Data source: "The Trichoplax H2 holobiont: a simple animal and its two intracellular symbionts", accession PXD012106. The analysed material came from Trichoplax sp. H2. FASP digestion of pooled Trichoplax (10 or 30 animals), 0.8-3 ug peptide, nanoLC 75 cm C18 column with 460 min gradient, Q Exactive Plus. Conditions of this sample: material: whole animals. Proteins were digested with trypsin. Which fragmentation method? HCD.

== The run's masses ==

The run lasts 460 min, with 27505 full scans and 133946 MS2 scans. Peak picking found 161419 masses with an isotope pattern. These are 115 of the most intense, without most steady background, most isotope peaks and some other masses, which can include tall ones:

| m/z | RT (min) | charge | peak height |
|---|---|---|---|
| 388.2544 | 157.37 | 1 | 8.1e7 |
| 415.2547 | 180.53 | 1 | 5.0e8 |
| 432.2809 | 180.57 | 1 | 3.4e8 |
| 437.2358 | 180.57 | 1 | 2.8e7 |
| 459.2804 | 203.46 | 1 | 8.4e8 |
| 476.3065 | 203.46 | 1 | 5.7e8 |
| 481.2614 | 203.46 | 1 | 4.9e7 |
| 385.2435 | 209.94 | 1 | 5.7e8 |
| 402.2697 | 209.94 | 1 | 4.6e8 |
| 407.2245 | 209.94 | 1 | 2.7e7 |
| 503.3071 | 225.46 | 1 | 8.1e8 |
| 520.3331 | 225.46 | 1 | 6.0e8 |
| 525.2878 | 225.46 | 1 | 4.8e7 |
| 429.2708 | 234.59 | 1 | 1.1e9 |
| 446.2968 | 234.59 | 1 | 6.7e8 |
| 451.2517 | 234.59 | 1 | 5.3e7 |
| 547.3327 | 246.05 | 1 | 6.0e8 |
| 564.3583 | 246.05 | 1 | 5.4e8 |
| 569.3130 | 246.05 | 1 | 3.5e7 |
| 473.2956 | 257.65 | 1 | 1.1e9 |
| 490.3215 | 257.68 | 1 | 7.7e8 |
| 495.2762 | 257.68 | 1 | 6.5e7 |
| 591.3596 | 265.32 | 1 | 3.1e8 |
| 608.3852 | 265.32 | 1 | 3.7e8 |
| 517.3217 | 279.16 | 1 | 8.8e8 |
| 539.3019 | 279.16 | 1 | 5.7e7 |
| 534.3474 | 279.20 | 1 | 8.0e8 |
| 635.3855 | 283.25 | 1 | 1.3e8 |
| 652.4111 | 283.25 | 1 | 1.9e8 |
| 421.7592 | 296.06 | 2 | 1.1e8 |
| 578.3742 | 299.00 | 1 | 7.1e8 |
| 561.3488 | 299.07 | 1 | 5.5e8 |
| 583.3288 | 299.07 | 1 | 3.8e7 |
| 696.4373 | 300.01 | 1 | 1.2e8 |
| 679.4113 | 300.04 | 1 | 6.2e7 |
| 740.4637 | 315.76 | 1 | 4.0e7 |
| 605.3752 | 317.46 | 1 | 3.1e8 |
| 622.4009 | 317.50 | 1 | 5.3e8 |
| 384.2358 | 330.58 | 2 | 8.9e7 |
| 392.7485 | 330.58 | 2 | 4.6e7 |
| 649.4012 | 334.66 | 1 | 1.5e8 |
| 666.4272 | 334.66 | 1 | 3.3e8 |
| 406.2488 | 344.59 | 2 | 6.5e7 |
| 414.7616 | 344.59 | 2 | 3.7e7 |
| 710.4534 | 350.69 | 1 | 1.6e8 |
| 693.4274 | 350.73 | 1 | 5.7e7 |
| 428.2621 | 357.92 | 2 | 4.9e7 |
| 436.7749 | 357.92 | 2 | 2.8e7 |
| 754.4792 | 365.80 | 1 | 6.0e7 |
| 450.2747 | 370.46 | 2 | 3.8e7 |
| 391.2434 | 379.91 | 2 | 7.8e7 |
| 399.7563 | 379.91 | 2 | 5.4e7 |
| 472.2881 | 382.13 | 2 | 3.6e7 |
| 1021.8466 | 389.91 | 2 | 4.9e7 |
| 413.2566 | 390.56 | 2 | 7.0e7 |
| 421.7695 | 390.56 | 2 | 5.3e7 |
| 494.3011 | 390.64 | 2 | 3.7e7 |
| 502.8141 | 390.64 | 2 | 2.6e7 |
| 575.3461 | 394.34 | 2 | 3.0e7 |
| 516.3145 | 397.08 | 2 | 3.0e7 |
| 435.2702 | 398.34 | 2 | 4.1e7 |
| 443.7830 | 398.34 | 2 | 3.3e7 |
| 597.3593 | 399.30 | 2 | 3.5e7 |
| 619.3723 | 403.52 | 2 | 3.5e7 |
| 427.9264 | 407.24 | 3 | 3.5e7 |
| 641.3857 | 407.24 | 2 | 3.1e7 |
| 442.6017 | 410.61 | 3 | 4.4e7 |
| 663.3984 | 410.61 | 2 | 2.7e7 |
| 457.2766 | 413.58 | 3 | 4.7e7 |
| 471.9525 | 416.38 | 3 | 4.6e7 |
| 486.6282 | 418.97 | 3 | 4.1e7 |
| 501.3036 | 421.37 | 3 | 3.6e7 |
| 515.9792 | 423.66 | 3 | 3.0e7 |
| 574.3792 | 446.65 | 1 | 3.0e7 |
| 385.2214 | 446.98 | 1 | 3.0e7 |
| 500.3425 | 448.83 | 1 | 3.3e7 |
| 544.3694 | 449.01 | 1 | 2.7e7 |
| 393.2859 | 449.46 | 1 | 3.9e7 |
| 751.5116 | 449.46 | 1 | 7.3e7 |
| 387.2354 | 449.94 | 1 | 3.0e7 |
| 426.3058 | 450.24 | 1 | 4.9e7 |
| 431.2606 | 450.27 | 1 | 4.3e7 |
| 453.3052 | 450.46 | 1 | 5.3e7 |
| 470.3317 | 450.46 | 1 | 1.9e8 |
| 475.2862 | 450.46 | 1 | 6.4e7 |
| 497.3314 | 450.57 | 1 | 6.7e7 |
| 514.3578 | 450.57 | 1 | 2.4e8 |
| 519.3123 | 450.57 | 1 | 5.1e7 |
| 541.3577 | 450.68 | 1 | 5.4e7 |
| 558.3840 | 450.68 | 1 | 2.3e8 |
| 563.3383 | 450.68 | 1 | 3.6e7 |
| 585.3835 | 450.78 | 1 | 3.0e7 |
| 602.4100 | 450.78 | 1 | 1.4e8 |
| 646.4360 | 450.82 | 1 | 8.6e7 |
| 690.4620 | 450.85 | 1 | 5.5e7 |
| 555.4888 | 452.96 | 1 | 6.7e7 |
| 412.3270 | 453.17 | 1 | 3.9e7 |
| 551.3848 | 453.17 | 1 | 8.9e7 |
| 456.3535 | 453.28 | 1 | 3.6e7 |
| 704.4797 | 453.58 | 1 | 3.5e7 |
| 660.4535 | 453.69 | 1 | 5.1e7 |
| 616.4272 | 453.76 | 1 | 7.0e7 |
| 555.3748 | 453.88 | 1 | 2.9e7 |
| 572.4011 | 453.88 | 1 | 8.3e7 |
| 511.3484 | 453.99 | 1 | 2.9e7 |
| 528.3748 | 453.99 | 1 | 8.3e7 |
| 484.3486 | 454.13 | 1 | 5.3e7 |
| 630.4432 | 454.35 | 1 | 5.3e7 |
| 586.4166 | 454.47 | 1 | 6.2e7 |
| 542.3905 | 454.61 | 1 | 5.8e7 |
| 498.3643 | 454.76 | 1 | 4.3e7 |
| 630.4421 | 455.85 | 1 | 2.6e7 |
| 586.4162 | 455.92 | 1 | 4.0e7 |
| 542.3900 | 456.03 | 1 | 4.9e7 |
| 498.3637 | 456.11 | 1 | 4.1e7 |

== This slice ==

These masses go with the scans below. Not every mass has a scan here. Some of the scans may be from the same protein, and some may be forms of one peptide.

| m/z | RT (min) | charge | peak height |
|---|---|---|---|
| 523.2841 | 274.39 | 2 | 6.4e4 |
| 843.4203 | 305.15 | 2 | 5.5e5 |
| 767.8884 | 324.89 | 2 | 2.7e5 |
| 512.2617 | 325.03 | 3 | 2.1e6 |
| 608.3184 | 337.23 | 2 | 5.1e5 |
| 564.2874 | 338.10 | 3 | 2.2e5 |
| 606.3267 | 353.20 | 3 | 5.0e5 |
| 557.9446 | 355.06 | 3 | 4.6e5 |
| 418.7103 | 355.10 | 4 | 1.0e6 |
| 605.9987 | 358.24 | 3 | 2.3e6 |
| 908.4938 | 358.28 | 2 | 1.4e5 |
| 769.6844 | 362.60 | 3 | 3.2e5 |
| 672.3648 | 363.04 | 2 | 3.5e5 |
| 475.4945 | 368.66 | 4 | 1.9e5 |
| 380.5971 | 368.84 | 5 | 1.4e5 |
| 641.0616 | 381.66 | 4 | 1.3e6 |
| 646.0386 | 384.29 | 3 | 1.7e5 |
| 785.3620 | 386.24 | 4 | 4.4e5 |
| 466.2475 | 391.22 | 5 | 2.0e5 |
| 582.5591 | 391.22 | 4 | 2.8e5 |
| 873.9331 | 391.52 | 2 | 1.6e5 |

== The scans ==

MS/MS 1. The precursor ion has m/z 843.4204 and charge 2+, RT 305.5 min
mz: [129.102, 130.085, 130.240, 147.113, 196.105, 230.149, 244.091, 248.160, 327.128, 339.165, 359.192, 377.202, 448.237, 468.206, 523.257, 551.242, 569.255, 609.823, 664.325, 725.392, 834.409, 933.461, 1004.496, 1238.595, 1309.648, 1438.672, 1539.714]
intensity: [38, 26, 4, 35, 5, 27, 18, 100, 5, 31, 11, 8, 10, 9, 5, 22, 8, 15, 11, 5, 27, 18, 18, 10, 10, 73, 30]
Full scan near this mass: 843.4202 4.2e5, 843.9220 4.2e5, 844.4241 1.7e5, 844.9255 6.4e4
Annotated peaks:
147.11: y1+
248.16: y2+
377.20: y3+
448.24: y4+
933.46: y8+
1004.50: y9+
609.82: y11++
339.17: b3+
468.21: b4+
569.26: b5+
1238.60: b11+
1438.67: b13+
1539.71: b14+
129.10: y1-H2O+
130.09: y1-NH3+
230.15: y2-H2O+
359.19: y3-H2O+
551.24: b5-H2O+
664.33: b6-H2O+
834.41: p-H2O++
244.09: internal-NE
Possible identities:
  (-17.03)-QLNETLAAREEAETK (confident, 99%)

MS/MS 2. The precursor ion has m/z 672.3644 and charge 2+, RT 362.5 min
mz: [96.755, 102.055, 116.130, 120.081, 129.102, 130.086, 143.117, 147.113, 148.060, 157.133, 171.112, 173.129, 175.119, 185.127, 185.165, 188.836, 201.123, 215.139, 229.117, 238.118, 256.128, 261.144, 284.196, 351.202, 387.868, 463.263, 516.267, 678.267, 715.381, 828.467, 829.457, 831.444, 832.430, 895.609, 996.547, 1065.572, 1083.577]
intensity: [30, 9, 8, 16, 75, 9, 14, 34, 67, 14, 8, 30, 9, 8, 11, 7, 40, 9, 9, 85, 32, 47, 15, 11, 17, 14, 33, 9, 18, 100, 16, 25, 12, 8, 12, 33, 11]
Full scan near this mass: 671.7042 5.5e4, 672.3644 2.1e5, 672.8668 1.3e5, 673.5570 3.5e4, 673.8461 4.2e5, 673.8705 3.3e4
Annotated peaks:
148.06: y1+
261.14: y2+
516.27: y5+
715.38: b6+
828.47: b7+
463.26: b8++
996.55: b9+
1083.58: b10+
1065.57: b10-H2O+
238.12: internal-PAS-H2O
256.13: internal-PAS
102.06: imm(E)
Possible identities:
  KVVC(+57.02)LDIPASIE (confident, 99%)

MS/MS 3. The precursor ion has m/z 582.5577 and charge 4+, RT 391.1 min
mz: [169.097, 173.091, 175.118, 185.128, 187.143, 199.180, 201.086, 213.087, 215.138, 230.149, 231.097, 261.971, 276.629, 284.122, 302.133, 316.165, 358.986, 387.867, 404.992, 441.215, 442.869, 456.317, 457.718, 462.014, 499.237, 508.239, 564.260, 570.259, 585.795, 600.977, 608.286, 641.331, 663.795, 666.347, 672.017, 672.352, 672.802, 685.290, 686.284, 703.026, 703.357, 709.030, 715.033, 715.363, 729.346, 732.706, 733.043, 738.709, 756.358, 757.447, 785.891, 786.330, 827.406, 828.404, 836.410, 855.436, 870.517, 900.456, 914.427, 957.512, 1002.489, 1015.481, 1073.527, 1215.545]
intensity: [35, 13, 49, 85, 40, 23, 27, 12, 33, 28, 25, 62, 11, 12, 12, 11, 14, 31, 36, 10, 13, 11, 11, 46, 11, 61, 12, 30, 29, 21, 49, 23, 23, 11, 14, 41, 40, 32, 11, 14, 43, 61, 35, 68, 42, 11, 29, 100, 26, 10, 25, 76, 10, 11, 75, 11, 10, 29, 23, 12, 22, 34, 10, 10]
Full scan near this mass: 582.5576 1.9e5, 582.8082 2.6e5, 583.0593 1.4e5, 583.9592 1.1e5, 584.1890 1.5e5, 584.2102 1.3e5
Annotated peaks:
175.12: y1+
441.22: y3+
570.26: y4+
685.29: y5+
786.33: y6+
914.43: y7+
457.72: y7++
1015.48: y8+
508.24: y8++
1215.55: y10+
608.29: y10++
672.80: y11++
729.35: y12++
785.89: y13++
836.41: y14++
900.46: y15++
672.02: y17+++
715.03: y18+++
738.71: y19+++
185.13: b2+
757.45: b7+
870.52: b8+
276.63: y4-H2O++
499.24: y8-H2O++
564.26: y9-NH3++
663.80: y11-H2O++
827.41: y14-H2O++
173.09: internal-AE-CO
187.14: internal-TL-CO
201.09: internal-AE
213.09: internal-ET-H2O
215.14: internal-TL
230.15: internal-KT
231.10: internal-ET
284.12: internal-AET-H2O
302.13: internal-AET
456.32: internal-LKTL
715.36: y18+++ M+1
Possible identities:
  LAETLKTLLEAETKTDEHER (confident, 99%)

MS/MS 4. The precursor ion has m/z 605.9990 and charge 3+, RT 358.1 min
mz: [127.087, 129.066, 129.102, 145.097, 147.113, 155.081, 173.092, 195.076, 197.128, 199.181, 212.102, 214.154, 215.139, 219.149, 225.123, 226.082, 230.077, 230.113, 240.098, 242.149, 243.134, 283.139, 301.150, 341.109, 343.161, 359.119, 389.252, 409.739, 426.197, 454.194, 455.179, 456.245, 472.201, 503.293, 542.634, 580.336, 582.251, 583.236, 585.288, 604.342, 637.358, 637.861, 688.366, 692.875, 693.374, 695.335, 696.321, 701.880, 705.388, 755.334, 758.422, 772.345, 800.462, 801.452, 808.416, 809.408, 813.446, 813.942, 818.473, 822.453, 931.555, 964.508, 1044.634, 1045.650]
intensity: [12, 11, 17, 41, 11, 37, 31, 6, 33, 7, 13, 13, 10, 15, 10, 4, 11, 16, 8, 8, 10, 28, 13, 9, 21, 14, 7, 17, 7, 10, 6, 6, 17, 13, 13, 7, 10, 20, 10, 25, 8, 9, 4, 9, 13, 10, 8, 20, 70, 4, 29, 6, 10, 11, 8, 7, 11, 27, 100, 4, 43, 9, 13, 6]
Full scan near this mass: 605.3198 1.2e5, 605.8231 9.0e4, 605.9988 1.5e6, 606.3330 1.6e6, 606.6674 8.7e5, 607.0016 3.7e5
Annotated peaks:
147.11: y1+
389.25: y3+
503.29: y4+
604.34: y5+
705.39: y6+
818.47: y7+
409.74: y7++
931.56: y8+
1044.63: y9+
580.34: y10++
637.36: y11++
701.88: y12++
758.42: y13++
822.45: y14++
173.09: b2+
301.15: b3+
772.35: b7+
129.10: y1-H2O+
688.37: y6-NH3+
800.46: y7-H2O+
801.45: y7-NH3+
692.88: y12-H2O++
813.45: y14-H2O++
813.94: y14-NH3++
155.08: b2-H2O+
283.14: b3-H2O+
145.10: a2+
197.13: internal-LT-H2O
212.10: internal-TQ-H2O
214.15: internal-QL-CO
215.14: internal-LT
225.12: internal-LE-H2O
230.08: internal-ND
230.11: internal-TQ
242.15: internal-QL
243.13: internal-LE
341.11: internal-END-H2O
343.16: internal-NDL
359.12: internal-END
456.25: internal-NDLI
472.20: internal-LEND
637.86: y11++ M+1
693.37: y12-H2O++ M+1
Possible identities:
  ATQLENDLILTTNNKK (confident, 99%)

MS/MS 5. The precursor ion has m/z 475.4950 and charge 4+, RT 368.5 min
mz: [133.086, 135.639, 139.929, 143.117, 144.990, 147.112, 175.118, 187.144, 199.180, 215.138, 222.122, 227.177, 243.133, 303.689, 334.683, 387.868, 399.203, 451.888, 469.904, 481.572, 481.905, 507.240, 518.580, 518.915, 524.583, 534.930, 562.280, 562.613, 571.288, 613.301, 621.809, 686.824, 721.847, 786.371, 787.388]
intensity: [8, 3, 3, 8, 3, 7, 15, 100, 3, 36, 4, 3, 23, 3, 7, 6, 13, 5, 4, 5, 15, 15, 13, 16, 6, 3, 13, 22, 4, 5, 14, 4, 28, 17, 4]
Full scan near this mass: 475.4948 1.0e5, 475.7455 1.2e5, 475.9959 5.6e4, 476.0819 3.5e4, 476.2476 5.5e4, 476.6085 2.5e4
Annotated peaks:
175.12: y1+
334.68: y5++
399.20: y6++
507.24: y8++
571.29: y9++
621.81: y10++
721.85: y12++
481.57: y12+++
786.37: y13++
524.58: y13+++
562.28: y14+++
215.14: b2+
613.30: y10-NH3++
187.14: a2+
199.18: internal-LL-CO
227.18: internal-LL
243.13: internal-LE
562.61: y14+++ M+1
Possible identities:
  TLLEAETKTDEHERAR (confident, 99%)

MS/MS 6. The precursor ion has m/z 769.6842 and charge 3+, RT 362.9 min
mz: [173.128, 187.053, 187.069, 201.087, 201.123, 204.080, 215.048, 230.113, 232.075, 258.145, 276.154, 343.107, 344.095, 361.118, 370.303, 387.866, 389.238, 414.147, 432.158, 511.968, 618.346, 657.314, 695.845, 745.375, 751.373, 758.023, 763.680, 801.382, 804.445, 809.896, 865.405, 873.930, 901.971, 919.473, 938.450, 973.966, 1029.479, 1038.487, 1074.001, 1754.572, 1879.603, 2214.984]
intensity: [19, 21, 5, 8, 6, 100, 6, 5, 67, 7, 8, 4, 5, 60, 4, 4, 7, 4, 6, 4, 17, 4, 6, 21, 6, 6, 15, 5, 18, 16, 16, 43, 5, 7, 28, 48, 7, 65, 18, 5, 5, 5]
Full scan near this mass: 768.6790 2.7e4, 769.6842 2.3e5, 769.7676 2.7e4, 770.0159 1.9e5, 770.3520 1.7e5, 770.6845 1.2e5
Annotated peaks:
276.15: y2+
389.24: y3+
618.35: y5+
804.45: y7+
919.47: y8+
695.85: y12++
745.38: y13++
809.90: y14++
873.93: y15++
938.45: y16++
973.97: y17++
1038.49: y18++
1074.00: y19++
232.08: b2+
361.12: b3+
432.16: b4+
258.15: y2-H2O+
801.38: y14-NH3++
865.41: y15-NH3++
1029.48: y18-H2O++
343.11: b3-H2O+
414.15: b4-H2O+
204.08: a2+
763.68: p-H2O+++
173.13: internal-VT-CO
187.07: internal-DA
201.09: internal-AE
201.12: internal-VT
230.11: internal-TQ
Possible identities:
  C(+57.02)AEAEQEVRDAEDSVTQLEK (confident, 99%)

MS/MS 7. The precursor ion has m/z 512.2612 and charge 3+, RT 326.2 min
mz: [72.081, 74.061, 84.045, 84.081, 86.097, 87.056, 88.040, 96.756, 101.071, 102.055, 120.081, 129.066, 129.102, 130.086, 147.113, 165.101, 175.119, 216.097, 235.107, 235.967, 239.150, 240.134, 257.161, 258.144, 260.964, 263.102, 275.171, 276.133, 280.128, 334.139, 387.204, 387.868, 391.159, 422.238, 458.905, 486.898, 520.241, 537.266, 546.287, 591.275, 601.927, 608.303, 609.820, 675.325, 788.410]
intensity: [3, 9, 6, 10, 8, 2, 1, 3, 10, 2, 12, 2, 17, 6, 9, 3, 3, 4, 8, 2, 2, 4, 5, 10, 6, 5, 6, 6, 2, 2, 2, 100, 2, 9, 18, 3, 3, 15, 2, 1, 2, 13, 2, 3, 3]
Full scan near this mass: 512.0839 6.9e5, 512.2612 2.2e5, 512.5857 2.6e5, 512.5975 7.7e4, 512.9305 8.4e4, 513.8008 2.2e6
Annotated peaks:
175.12: y1+
546.29: y4+
675.33: y5+
788.41: y6+
609.82: y10++
216.10: b2+
74.06: a1+
84.05: imm(E-H2O)
84.08: imm(K-NH3)
86.10: imm(L/I)
87.06: imm(N)
102.06: imm(E)
Possible identities:
  TNTSNTKLEELER (fairly confident, 90%)

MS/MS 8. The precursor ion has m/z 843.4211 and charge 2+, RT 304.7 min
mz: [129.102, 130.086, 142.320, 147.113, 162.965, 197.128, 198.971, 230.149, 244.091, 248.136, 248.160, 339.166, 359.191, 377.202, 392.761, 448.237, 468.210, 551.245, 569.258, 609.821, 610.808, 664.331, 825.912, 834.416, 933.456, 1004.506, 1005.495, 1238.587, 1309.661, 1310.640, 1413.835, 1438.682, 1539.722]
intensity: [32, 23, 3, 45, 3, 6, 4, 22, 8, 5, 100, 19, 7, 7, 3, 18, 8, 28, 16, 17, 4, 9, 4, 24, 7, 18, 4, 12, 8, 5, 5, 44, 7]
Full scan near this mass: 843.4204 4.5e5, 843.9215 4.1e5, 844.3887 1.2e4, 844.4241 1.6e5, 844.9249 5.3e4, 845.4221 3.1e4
The same precursor as scan 1. The peaks in common include that scan's b14+, y1+, y2+, y3+, y4+, y8+, y9+ and y11++.
Annotated peaks:
147.11: y1+
248.16: y2+
377.20: y3+
448.24: y4+
933.46: y8+
1004.51: y9+
609.82: y11++
339.17: b3+
468.21: b4+
569.26: b5+
1238.59: b11+
1309.66: b12+
1438.68: b13+
1539.72: b14+
129.10: y1-H2O+
130.09: y1-NH3+
230.15: y2-H2O+
359.19: y3-H2O+
551.25: b5-H2O+
664.33: b6-H2O+
610.81: b11-H2O++
197.13: a2+
834.42: p-H2O++
244.09: internal-NE
Possible identities:
  (-17.03)-QLNETLAAREEAETK (confident, 99%)

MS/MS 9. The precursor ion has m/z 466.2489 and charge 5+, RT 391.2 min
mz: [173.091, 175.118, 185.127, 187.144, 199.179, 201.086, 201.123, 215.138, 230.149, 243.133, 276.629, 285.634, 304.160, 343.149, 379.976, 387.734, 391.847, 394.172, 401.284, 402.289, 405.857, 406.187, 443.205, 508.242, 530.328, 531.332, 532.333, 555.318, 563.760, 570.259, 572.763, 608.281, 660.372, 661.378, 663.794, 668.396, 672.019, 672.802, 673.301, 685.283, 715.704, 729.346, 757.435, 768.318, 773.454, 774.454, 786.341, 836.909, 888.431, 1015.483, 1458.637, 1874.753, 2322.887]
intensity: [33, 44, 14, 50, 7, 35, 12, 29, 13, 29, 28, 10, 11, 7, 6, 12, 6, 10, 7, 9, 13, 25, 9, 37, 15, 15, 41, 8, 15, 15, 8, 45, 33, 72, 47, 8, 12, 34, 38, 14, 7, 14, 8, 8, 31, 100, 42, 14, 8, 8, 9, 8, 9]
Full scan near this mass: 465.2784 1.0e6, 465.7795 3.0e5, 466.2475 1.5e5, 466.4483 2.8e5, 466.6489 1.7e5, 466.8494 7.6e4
Same neutral mass as scan 3, in a different charge state and at about the same time. The peaks in common include scan 3's y5+, y6+, y8+, y8++, y10++, y11++, y12++ and y17+++.
Annotated peaks:
175.12: y1+
304.16: y2+
570.26: y4+
285.63: y4++
685.28: y5+
343.15: y5++
786.34: y6+
1015.48: y8+
508.24: y8++
572.76: y9++
608.28: y10++
405.86: y10+++
672.80: y11++
729.35: y12++
672.02: y17+++
185.13: b2+
757.44: b7+
276.63: y4-H2O++
768.32: y6-H2O+
563.76: y9-H2O++
663.79: y11-H2O++
673.30: y11++ M+1
Possible identities:
  LAETLKTLLEAETKTDEHER (confident, 99%)

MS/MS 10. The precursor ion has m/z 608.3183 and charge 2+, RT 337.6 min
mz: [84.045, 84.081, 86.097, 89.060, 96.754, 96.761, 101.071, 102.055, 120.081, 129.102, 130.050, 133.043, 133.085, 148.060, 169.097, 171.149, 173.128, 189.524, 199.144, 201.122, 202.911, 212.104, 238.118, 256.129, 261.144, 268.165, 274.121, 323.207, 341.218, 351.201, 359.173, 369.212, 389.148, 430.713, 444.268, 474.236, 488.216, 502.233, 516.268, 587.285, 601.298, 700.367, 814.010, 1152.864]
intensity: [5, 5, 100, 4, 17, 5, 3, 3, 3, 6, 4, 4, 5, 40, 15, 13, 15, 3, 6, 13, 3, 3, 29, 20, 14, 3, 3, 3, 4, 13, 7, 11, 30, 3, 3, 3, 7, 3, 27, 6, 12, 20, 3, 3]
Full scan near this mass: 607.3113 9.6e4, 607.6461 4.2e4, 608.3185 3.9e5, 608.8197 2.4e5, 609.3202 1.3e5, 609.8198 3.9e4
Compared with scan 2, the neutral mass is about 128.09 Da lighter. Recurring here: scan 2's y1+, y2+ and y5+. Moved by the same mass: that scan's b6+ to 587.29 (b5+ here), b7+ to 700.37 (b6+ here).
Annotated peaks:
148.06: y1+
261.14: y2+
516.27: y5+
199.14: b2+
359.17: b3+
587.29: b5+
700.37: b6+
130.05: y1-H2O+
171.15: a2+
169.10: internal-PA
173.13: internal-SI-CO
201.12: internal-SI
238.12: internal-PAS-H2O
256.13: internal-PAS
274.12: internal-C(+57.02)L
369.21: internal-IPAS
389.15: internal-C(+57.02)LD
488.22: internal-VC(+57.02)LD
502.23: internal-C(+57.02)LDI
84.05: imm(E-H2O)
86.10: imm(L/I)
102.06: imm(E)
133.04: imm(C(cam))
Possible identities:
  VVC(+57.02)LDIPASIE (confident, 99%)

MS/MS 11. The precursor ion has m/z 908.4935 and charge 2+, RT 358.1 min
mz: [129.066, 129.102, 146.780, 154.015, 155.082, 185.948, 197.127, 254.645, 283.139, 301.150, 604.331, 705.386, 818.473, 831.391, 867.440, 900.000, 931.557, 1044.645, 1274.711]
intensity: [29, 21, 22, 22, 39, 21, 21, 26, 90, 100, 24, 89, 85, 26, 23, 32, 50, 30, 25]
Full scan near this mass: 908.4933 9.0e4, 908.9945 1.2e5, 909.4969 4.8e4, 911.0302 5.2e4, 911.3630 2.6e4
Same neutral mass as scan 4, at another charge and at about the same time. The peaks in common include that scan's b3+, y6+, y7+, y8+ and y9+.
Annotated peaks:
705.39: y6+
818.47: y7+
931.56: y8+
1044.65: y9+
301.15: b3+
129.10: y1-H2O+
155.08: b2-H2O+
283.14: b3-H2O+
Possible identities:
  ATQLENDLILTTNNKK (fairly confident, 90%)

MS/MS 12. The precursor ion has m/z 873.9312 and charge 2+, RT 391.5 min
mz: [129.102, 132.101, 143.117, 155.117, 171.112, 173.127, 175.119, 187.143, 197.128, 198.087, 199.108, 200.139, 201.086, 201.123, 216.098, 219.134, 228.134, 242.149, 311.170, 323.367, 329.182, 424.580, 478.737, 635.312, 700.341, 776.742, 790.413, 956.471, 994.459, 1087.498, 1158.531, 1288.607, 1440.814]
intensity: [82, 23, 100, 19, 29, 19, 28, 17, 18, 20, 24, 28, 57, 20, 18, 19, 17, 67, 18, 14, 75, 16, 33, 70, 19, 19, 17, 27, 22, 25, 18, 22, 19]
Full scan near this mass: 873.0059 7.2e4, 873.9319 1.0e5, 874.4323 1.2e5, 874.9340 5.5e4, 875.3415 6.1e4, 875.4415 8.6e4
Annotated peaks:
132.10: y1+
219.13: y2+
200.14: b2+
329.18: b3+
700.34: b6+
956.47: b9+
478.74: b9++
1087.50: b10+
1158.53: b11+
201.12: y2-H2O+
311.17: b3-H2O+
Possible identities:
  KAEEELANAMAELQSI (confident, 99%)

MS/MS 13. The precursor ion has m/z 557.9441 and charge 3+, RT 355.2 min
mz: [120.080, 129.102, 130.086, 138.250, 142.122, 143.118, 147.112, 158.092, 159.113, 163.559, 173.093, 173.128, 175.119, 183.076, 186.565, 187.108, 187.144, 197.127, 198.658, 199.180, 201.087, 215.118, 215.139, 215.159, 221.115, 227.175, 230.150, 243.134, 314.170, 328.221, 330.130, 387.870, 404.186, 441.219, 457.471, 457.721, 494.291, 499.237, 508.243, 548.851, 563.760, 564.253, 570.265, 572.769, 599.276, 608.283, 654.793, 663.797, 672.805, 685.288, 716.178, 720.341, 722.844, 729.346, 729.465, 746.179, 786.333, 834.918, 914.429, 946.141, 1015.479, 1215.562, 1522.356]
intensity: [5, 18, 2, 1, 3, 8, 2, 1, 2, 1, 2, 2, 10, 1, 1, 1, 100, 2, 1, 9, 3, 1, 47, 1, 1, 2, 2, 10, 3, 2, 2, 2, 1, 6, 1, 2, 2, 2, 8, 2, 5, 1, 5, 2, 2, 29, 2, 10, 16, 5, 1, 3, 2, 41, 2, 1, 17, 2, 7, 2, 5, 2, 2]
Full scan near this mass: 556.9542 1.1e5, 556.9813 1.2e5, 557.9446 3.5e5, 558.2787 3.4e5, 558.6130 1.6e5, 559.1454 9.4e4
Relative to scan 5, the neutral mass is about 227.14 Da lighter. Recurring here: that scan's b2+ and y1+. Moved by the same mass, divided by the ion's charge: scan 5's y5++ to 221.12 (y3++ here), y9++ to 457.72 (y7++ here), y10++ to 508.24 (y8++ here), y12++ to 608.28 (y10++ here), y13++ to 672.81 (y11++ here).
Annotated peaks:
175.12: y1+
441.22: y3+
221.12: y3++
570.27: y4+
685.29: y5+
786.33: y6+
914.43: y7+
457.72: y7++
1015.48: y8+
508.24: y8++
572.77: y9++
1215.56: y10+
608.28: y10++
672.81: y11++
729.35: y12++
215.14: b2+
328.22: b3+
158.09: y1-NH3+
499.24: y8-H2O++
563.76: y9-H2O++
564.25: y9-NH3++
599.28: y10-H2O++
663.80: y11-H2O++
720.34: y12-H2O++
197.13: b2-H2O+
187.14: a2+
173.09: internal-EA-CO
183.08: internal-EA-H2O
199.18: internal-LL-CO
201.09: internal-EA
227.18: internal-LL
230.15: internal-TK
243.13: internal-LE
314.17: internal-LEA
330.13: internal-EAE
Possible identities:
  TLLEAETKTDEHER (confident, 99%)

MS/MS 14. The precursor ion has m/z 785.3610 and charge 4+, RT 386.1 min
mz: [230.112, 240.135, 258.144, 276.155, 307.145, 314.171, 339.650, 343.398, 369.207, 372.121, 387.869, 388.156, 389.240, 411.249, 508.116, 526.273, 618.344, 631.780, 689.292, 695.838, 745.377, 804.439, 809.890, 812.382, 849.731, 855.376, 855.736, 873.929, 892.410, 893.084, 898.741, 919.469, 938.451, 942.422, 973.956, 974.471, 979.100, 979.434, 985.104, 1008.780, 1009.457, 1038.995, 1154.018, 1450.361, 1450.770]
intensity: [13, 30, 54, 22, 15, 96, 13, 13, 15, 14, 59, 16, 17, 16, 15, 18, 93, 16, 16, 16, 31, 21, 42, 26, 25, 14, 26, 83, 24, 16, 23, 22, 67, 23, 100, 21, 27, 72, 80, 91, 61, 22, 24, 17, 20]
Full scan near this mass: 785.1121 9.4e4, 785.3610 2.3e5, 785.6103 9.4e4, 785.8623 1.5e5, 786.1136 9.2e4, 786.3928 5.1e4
Annotated peaks:
276.16: y2+
389.24: y3+
618.34: y5+
804.44: y7+
919.47: y8+
695.84: y12++
745.38: y13++
809.89: y14++
873.93: y15++
938.45: y16++
973.96: y17++
1154.02: y20++
812.38: y21+++
985.10: y25+++
1008.78: y26+++
314.17: b3+
631.78: b11++
258.14: y2-H2O+
230.11: internal-TQ
Possible identities:
  LAEMEEKC(+57.02)AEAEQEVRDAEDSVTQLEK selected as M+1 (confident, 99%)

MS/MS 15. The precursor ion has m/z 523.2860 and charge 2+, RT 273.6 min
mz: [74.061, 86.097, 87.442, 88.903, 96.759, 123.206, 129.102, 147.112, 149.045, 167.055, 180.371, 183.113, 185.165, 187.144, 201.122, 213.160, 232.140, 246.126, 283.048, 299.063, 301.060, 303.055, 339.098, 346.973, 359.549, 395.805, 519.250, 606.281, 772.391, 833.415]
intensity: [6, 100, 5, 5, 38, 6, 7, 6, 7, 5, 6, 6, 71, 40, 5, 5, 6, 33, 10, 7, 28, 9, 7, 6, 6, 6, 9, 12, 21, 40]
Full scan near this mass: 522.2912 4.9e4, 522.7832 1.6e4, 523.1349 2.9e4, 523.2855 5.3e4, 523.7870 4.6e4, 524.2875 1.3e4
Annotated peaks:
232.14: y2+
519.25: y5+
606.28: y6+
833.42: y9+
213.16: b2+
185.17: a2+
183.11: internal-LS-H2O
201.12: internal-LS
86.10: imm(L/I)
Possible identities:
  LVGGLSSAEGR (fairly confident, 90%)

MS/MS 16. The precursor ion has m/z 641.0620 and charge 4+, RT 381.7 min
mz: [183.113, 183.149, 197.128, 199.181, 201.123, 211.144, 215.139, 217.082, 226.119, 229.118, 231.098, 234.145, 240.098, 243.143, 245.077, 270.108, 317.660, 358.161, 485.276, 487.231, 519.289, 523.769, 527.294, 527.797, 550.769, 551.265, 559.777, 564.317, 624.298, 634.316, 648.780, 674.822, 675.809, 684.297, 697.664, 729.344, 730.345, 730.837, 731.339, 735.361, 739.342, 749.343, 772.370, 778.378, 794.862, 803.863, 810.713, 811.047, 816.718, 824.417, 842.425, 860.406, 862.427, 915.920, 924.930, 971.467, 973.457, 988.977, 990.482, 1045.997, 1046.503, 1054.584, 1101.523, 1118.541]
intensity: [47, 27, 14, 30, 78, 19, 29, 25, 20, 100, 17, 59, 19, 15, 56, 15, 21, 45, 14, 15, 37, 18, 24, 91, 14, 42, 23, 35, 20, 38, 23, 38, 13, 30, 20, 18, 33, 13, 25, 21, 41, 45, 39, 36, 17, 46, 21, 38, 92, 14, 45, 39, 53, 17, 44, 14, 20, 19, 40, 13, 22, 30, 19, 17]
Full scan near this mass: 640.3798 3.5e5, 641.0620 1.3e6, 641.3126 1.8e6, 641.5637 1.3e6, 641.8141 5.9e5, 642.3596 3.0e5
Annotated peaks:
234.15: y2+
519.29: y4+
634.32: y5+
317.66: y5++
749.34: y6+
862.43: y7+
990.48: y8+
1118.54: y9+
559.78: y9++
624.30: y10++
674.82: y11++
739.34: y12++
803.86: y13++
860.41: y14++
924.93: y15++
988.98: y16++
1046.00: y17++
697.66: y17+++
735.36: y18+++
778.38: y19+++
816.72: y20+++
229.12: b2+
358.16: b3+
842.43: b7+
731.34: y6-H2O+
973.46: y8-NH3+
487.23: y8-NH3++
1101.52: y9-NH3+
550.77: y9-H2O++
551.27: y9-NH3++
794.86: y13-H2O++
915.92: y15-H2O++
824.42: b7-H2O+
201.12: a2+
217.08: internal-ES
231.10: internal-ET
245.08: internal-DE
485.28: internal-ELNK
1046.50: y17++ M+1
Possible identities:
  IDELNKEIEETEQQLDDRESK (confident, 99%)

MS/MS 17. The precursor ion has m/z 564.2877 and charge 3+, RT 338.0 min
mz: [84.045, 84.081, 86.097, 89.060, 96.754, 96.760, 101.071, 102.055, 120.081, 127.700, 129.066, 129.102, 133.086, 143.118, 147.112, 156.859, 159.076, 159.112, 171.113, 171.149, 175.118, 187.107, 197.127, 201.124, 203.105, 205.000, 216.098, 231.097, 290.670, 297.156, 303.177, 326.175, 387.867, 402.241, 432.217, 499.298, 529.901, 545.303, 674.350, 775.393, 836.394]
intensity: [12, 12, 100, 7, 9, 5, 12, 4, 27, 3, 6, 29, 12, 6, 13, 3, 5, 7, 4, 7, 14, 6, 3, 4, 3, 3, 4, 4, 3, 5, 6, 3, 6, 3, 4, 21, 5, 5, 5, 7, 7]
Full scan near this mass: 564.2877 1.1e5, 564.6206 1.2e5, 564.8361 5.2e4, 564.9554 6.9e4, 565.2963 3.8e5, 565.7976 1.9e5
Annotated peaks:
175.12: y1+
303.18: y2+
432.22: y3+
545.30: y4+
674.35: y5+
775.39: y6+
231.10: b2+
102.06: a1+
203.11: a2+
84.05: imm(E-H2O)
84.08: imm(K-NH3)
86.10: imm(L/I)
101.07: imm(Q)
Possible identities:
  ETIKDDTITEIEQR (confident, 99%)

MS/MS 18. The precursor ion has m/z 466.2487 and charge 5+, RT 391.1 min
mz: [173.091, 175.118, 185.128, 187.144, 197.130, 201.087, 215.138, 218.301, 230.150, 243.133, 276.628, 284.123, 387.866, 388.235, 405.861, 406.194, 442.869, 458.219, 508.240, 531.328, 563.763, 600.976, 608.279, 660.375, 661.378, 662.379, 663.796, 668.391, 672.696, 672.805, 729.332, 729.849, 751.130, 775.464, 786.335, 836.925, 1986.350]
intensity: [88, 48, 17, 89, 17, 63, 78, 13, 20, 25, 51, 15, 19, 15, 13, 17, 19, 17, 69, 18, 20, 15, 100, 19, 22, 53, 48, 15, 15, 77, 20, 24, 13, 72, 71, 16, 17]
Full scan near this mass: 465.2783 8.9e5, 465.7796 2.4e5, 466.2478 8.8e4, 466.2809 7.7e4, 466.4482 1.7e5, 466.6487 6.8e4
Same precursor as scan 9 and at about the same time. Shared peaks include that scan's b2+, y1+, y6+, y8++, y10++, y10+++ and y11++.
Annotated peaks:
175.12: y1+
786.34: y6+
508.24: y8++
608.28: y10++
405.86: y10+++
672.81: y11++
185.13: b2+
276.63: y4-H2O++
563.76: y9-H2O++
663.80: y11-H2O++
173.09: internal-AE-CO
187.14: internal-TL-CO
201.09: internal-AE
215.14: internal-TL
230.15: internal-KT
243.13: internal-LE
406.19: y10+++ M+1
Possible identities:
  LAETLKTLLEAETKTDEHER (fairly confident, 90%)

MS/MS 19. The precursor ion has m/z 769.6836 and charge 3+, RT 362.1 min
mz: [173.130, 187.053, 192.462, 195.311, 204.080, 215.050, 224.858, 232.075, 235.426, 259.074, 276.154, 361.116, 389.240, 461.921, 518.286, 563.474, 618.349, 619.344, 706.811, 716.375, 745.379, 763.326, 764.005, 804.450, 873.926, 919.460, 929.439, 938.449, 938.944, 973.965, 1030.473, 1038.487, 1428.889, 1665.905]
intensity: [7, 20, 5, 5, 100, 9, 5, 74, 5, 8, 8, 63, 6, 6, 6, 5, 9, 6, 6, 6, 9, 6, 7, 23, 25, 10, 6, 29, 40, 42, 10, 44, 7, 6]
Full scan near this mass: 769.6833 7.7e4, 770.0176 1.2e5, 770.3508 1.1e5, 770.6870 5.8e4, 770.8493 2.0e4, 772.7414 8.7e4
The same precursor as scan 6. Recurring here: that scan's y5+, y7+, y8+, y13++, y15++, y16++, y17++ and y18++.
Annotated peaks:
276.15: y2+
389.24: y3+
618.35: y5+
804.45: y7+
919.46: y8+
745.38: y13++
873.93: y15++
938.45: y16++
973.97: y17++
1038.49: y18++
232.08: b2+
361.12: b3+
929.44: y16-H2O++
204.08: a2+
764.01: p-NH3+++
938.94: y16++ M+1
Possible identities:
  C(+57.02)AEAEQEVRDAEDSVTQLEK (confident, 99%)

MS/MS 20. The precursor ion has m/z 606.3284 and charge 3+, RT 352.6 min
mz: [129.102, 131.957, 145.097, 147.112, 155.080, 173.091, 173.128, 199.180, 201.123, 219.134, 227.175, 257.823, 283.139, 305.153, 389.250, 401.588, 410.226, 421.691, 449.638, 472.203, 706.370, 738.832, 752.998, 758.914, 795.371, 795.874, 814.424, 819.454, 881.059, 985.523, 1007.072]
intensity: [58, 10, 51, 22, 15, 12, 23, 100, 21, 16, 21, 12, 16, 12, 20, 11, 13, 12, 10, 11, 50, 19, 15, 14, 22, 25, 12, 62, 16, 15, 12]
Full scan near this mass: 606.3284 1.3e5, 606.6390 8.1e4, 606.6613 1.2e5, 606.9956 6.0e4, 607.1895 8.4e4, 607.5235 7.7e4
Against scan 4, the neutral mass is about 0.99 Da heavier. Shared peaks include that scan's b2+, y1+ and y3+. Shifted by that mass, divided by the ion's charge: scan 4's y6+ to 706.37, y7+ to 819.45, y7++ to 410.23, y13++ to 758.91.
Annotated peaks:
147.11: y1+
389.25: y3+
706.37: y6+
819.45: y7+
410.23: y7++
758.91: y13++
173.09: b2+
129.10: y1-H2O+
814.42: y14-NH3++
155.08: b2-H2O+
283.14: b3-H2O+
145.10: a2+
472.20: internal-LEND
Possible identities:
  ATQLENDLILTTN(+0.98)NKK (fairly confident, 85%)
  ATQLENDLILTTNN(+0.98)KK (doubtful, 5%)
The doubt is over which residue is modified.

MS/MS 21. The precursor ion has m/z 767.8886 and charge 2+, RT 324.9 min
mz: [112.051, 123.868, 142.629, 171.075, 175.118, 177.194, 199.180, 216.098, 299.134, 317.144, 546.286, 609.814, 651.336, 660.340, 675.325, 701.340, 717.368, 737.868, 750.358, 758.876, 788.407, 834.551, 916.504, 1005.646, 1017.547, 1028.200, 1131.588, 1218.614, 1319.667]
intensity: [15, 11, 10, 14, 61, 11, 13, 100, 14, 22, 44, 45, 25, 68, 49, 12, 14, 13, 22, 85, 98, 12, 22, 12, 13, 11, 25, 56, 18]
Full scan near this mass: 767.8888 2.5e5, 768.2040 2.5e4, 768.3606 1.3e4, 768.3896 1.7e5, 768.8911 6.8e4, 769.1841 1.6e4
The same neutral mass as scan 7, in a different charge state. Shared peaks include scan 7's b2+, y1+, y4+, y5+, y6+ and y10++.
Annotated peaks:
175.12: y1+
546.29: y4+
675.33: y5+
788.41: y6+
916.50: y7+
1017.55: y8+
1131.59: y9+
1218.61: y10+
609.81: y10++
1319.67: y11+
660.34: y11++
717.37: y12++
216.10: b2+
317.14: b3+
651.34: y11-H2O++
299.13: b3-H2O+
758.88: p-H2O++
Possible identities:
  TNTSNTKLEELER (confident, 99%)

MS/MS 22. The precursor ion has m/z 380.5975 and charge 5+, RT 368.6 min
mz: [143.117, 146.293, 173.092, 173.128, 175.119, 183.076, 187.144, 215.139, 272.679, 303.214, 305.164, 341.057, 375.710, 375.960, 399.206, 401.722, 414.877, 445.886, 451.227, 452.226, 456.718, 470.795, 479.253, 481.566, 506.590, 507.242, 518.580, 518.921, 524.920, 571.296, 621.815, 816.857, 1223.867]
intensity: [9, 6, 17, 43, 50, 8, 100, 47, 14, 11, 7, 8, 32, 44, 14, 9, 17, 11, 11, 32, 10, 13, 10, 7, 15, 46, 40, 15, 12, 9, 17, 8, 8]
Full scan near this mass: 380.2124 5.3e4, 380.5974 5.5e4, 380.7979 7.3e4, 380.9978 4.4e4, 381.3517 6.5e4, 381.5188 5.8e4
Same neutral mass as scan 5, at another charge and at about the same time. The peaks in common include that scan's b2+, y1+, y6++, y8++, y10++ and y12+++.
Annotated peaks:
175.12: y1+
399.21: y6++
456.72: y7++
507.24: y8++
621.82: y10++
414.88: y10+++
481.57: y12+++
215.14: b2+
187.14: a2+
Possible identities:
  TLLEAETKTDEHERAR (confident, 99%)

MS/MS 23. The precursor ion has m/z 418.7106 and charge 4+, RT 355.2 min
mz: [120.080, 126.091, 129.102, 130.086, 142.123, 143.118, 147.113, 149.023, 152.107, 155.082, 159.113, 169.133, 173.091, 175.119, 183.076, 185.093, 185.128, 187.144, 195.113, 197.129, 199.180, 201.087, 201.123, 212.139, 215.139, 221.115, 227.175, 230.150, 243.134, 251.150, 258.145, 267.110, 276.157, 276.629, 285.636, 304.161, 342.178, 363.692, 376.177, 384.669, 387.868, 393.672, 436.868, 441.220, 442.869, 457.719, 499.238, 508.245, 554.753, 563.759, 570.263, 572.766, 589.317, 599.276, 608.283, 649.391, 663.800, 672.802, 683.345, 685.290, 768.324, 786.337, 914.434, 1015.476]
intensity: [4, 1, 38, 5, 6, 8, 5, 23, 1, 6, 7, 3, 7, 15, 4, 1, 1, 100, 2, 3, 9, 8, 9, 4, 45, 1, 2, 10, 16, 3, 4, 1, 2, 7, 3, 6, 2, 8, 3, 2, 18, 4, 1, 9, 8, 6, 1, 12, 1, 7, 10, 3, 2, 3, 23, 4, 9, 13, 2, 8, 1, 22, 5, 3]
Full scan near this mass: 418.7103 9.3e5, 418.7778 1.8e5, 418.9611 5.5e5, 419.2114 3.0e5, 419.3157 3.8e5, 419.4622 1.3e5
The same neutral mass as scan 13, in a different charge state and at about the same time. Recurring here: scan 13's y6+, y7+, y7++, y8+, y8++, y9++, y10++ and y11++.
Annotated peaks:
175.12: y1+
304.16: y2+
441.22: y3+
221.12: y3++
570.26: y4+
285.64: y4++
685.29: y5+
786.34: y6+
393.67: y6++
914.43: y7+
457.72: y7++
1015.48: y8+
508.25: y8++
572.77: y9++
608.28: y10++
672.80: y11++
215.14: b2+
276.63: y4-H2O++
768.32: y6-H2O+
384.67: y6-H2O++
499.24: y8-H2O++
563.76: y9-H2O++
599.28: y10-H2O++
663.80: y11-H2O++
197.13: b2-H2O+
187.14: a2+
173.09: internal-EA-CO
183.08: internal-EA-H2O
199.18: internal-LL-CO
201.09: internal-EA
212.14: internal-TK-H2O
227.18: internal-LL
230.15: internal-TK
243.13: internal-LE
267.11: internal-EH
Possible identities:
  TLLEAETKTDEHER (confident, 99%)

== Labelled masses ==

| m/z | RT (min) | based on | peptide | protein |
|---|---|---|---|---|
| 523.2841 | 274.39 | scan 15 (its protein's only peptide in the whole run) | LVGGLSSAEGR | Sortilin-related receptor (B3SCU9) (rests on one peptide) |
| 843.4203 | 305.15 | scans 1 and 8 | (-17.03)-QLNETLAAREEAETK | Tropomyosin (B3S827) |
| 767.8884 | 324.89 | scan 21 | TNTSNTKLEELER | Tropomyosin (B3S827) |
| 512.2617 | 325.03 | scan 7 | TNTSNTKLEELER | Tropomyosin (B3S827) |
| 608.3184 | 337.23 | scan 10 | VVC(+57.02)LDIPASIE | MD-2-related lipid-recognition domain-containing protein (B3RMY9) |
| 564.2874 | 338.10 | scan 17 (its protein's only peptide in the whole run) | ETIKDDTITEIEQR | Cell division control protein 73 C-terminal domain-containing protein (B3RNI8) (rests on one peptide) |
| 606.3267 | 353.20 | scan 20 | ATQLENDLILTTN(+0.98)NKK (site uncertain) | Tropomyosin (B3S827) |
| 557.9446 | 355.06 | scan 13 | TLLEAETKTDEHER | Tropomyosin (B3S827) |
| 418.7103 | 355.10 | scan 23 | TLLEAETKTDEHER | Tropomyosin (B3S827) |
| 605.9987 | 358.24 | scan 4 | ATQLENDLILTTNNKK | Tropomyosin (B3S827) |
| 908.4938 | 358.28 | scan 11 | ATQLENDLILTTNNKK | Tropomyosin (B3S827) |
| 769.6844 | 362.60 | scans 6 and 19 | C(+57.02)AEAEQEVRDAEDSVTQLEK | Tropomyosin (B3S827) |
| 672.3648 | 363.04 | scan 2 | KVVC(+57.02)LDIPASIE | MD-2-related lipid-recognition domain-containing protein (B3RMY9) |
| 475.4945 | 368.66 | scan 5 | TLLEAETKTDEHERAR | Tropomyosin (B3S827) |
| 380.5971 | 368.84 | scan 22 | TLLEAETKTDEHERAR | Tropomyosin (B3S827) |
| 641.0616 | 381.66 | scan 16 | IDELNKEIEETEQQLDDRESK | Tropomyosin (B3S827) |
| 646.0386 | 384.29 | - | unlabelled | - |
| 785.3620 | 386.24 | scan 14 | LAEMEEKC(+57.02)AEAEQEVRDAEDSVTQLEK selected as M+1 | Tropomyosin (B3S827) |
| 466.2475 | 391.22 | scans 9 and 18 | LAETLKTLLEAETKTDEHER | Tropomyosin (B3S827) |
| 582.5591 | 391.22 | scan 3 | LAETLKTLLEAETKTDEHER | Tropomyosin (B3S827) |
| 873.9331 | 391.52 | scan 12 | KAEEELANAMAELQSI | Tropomyosin (B3S827) |

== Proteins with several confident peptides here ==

- Scans 1, 3, 4, 5, 6, 7, 8, 9, 11, 12, 13, 14, 16, 18, 19, 20, 21, 22 and 23: 10 peptides of Tropomyosin (TRIADDRAFT_60383, B3S827, Trichoplax adhaerens). These scans cover residues 43-85, 92-119, 148-163, 183-209 and 227-242 of its 242 residues.
- Scans 2 and 10: 2 peptides of MD-2-related lipid-recognition domain-containing protein (TRIADDRAFT_37155, B3RMY9, Trichoplax adhaerens). These scans cover residues 137-148 of its 148 residues.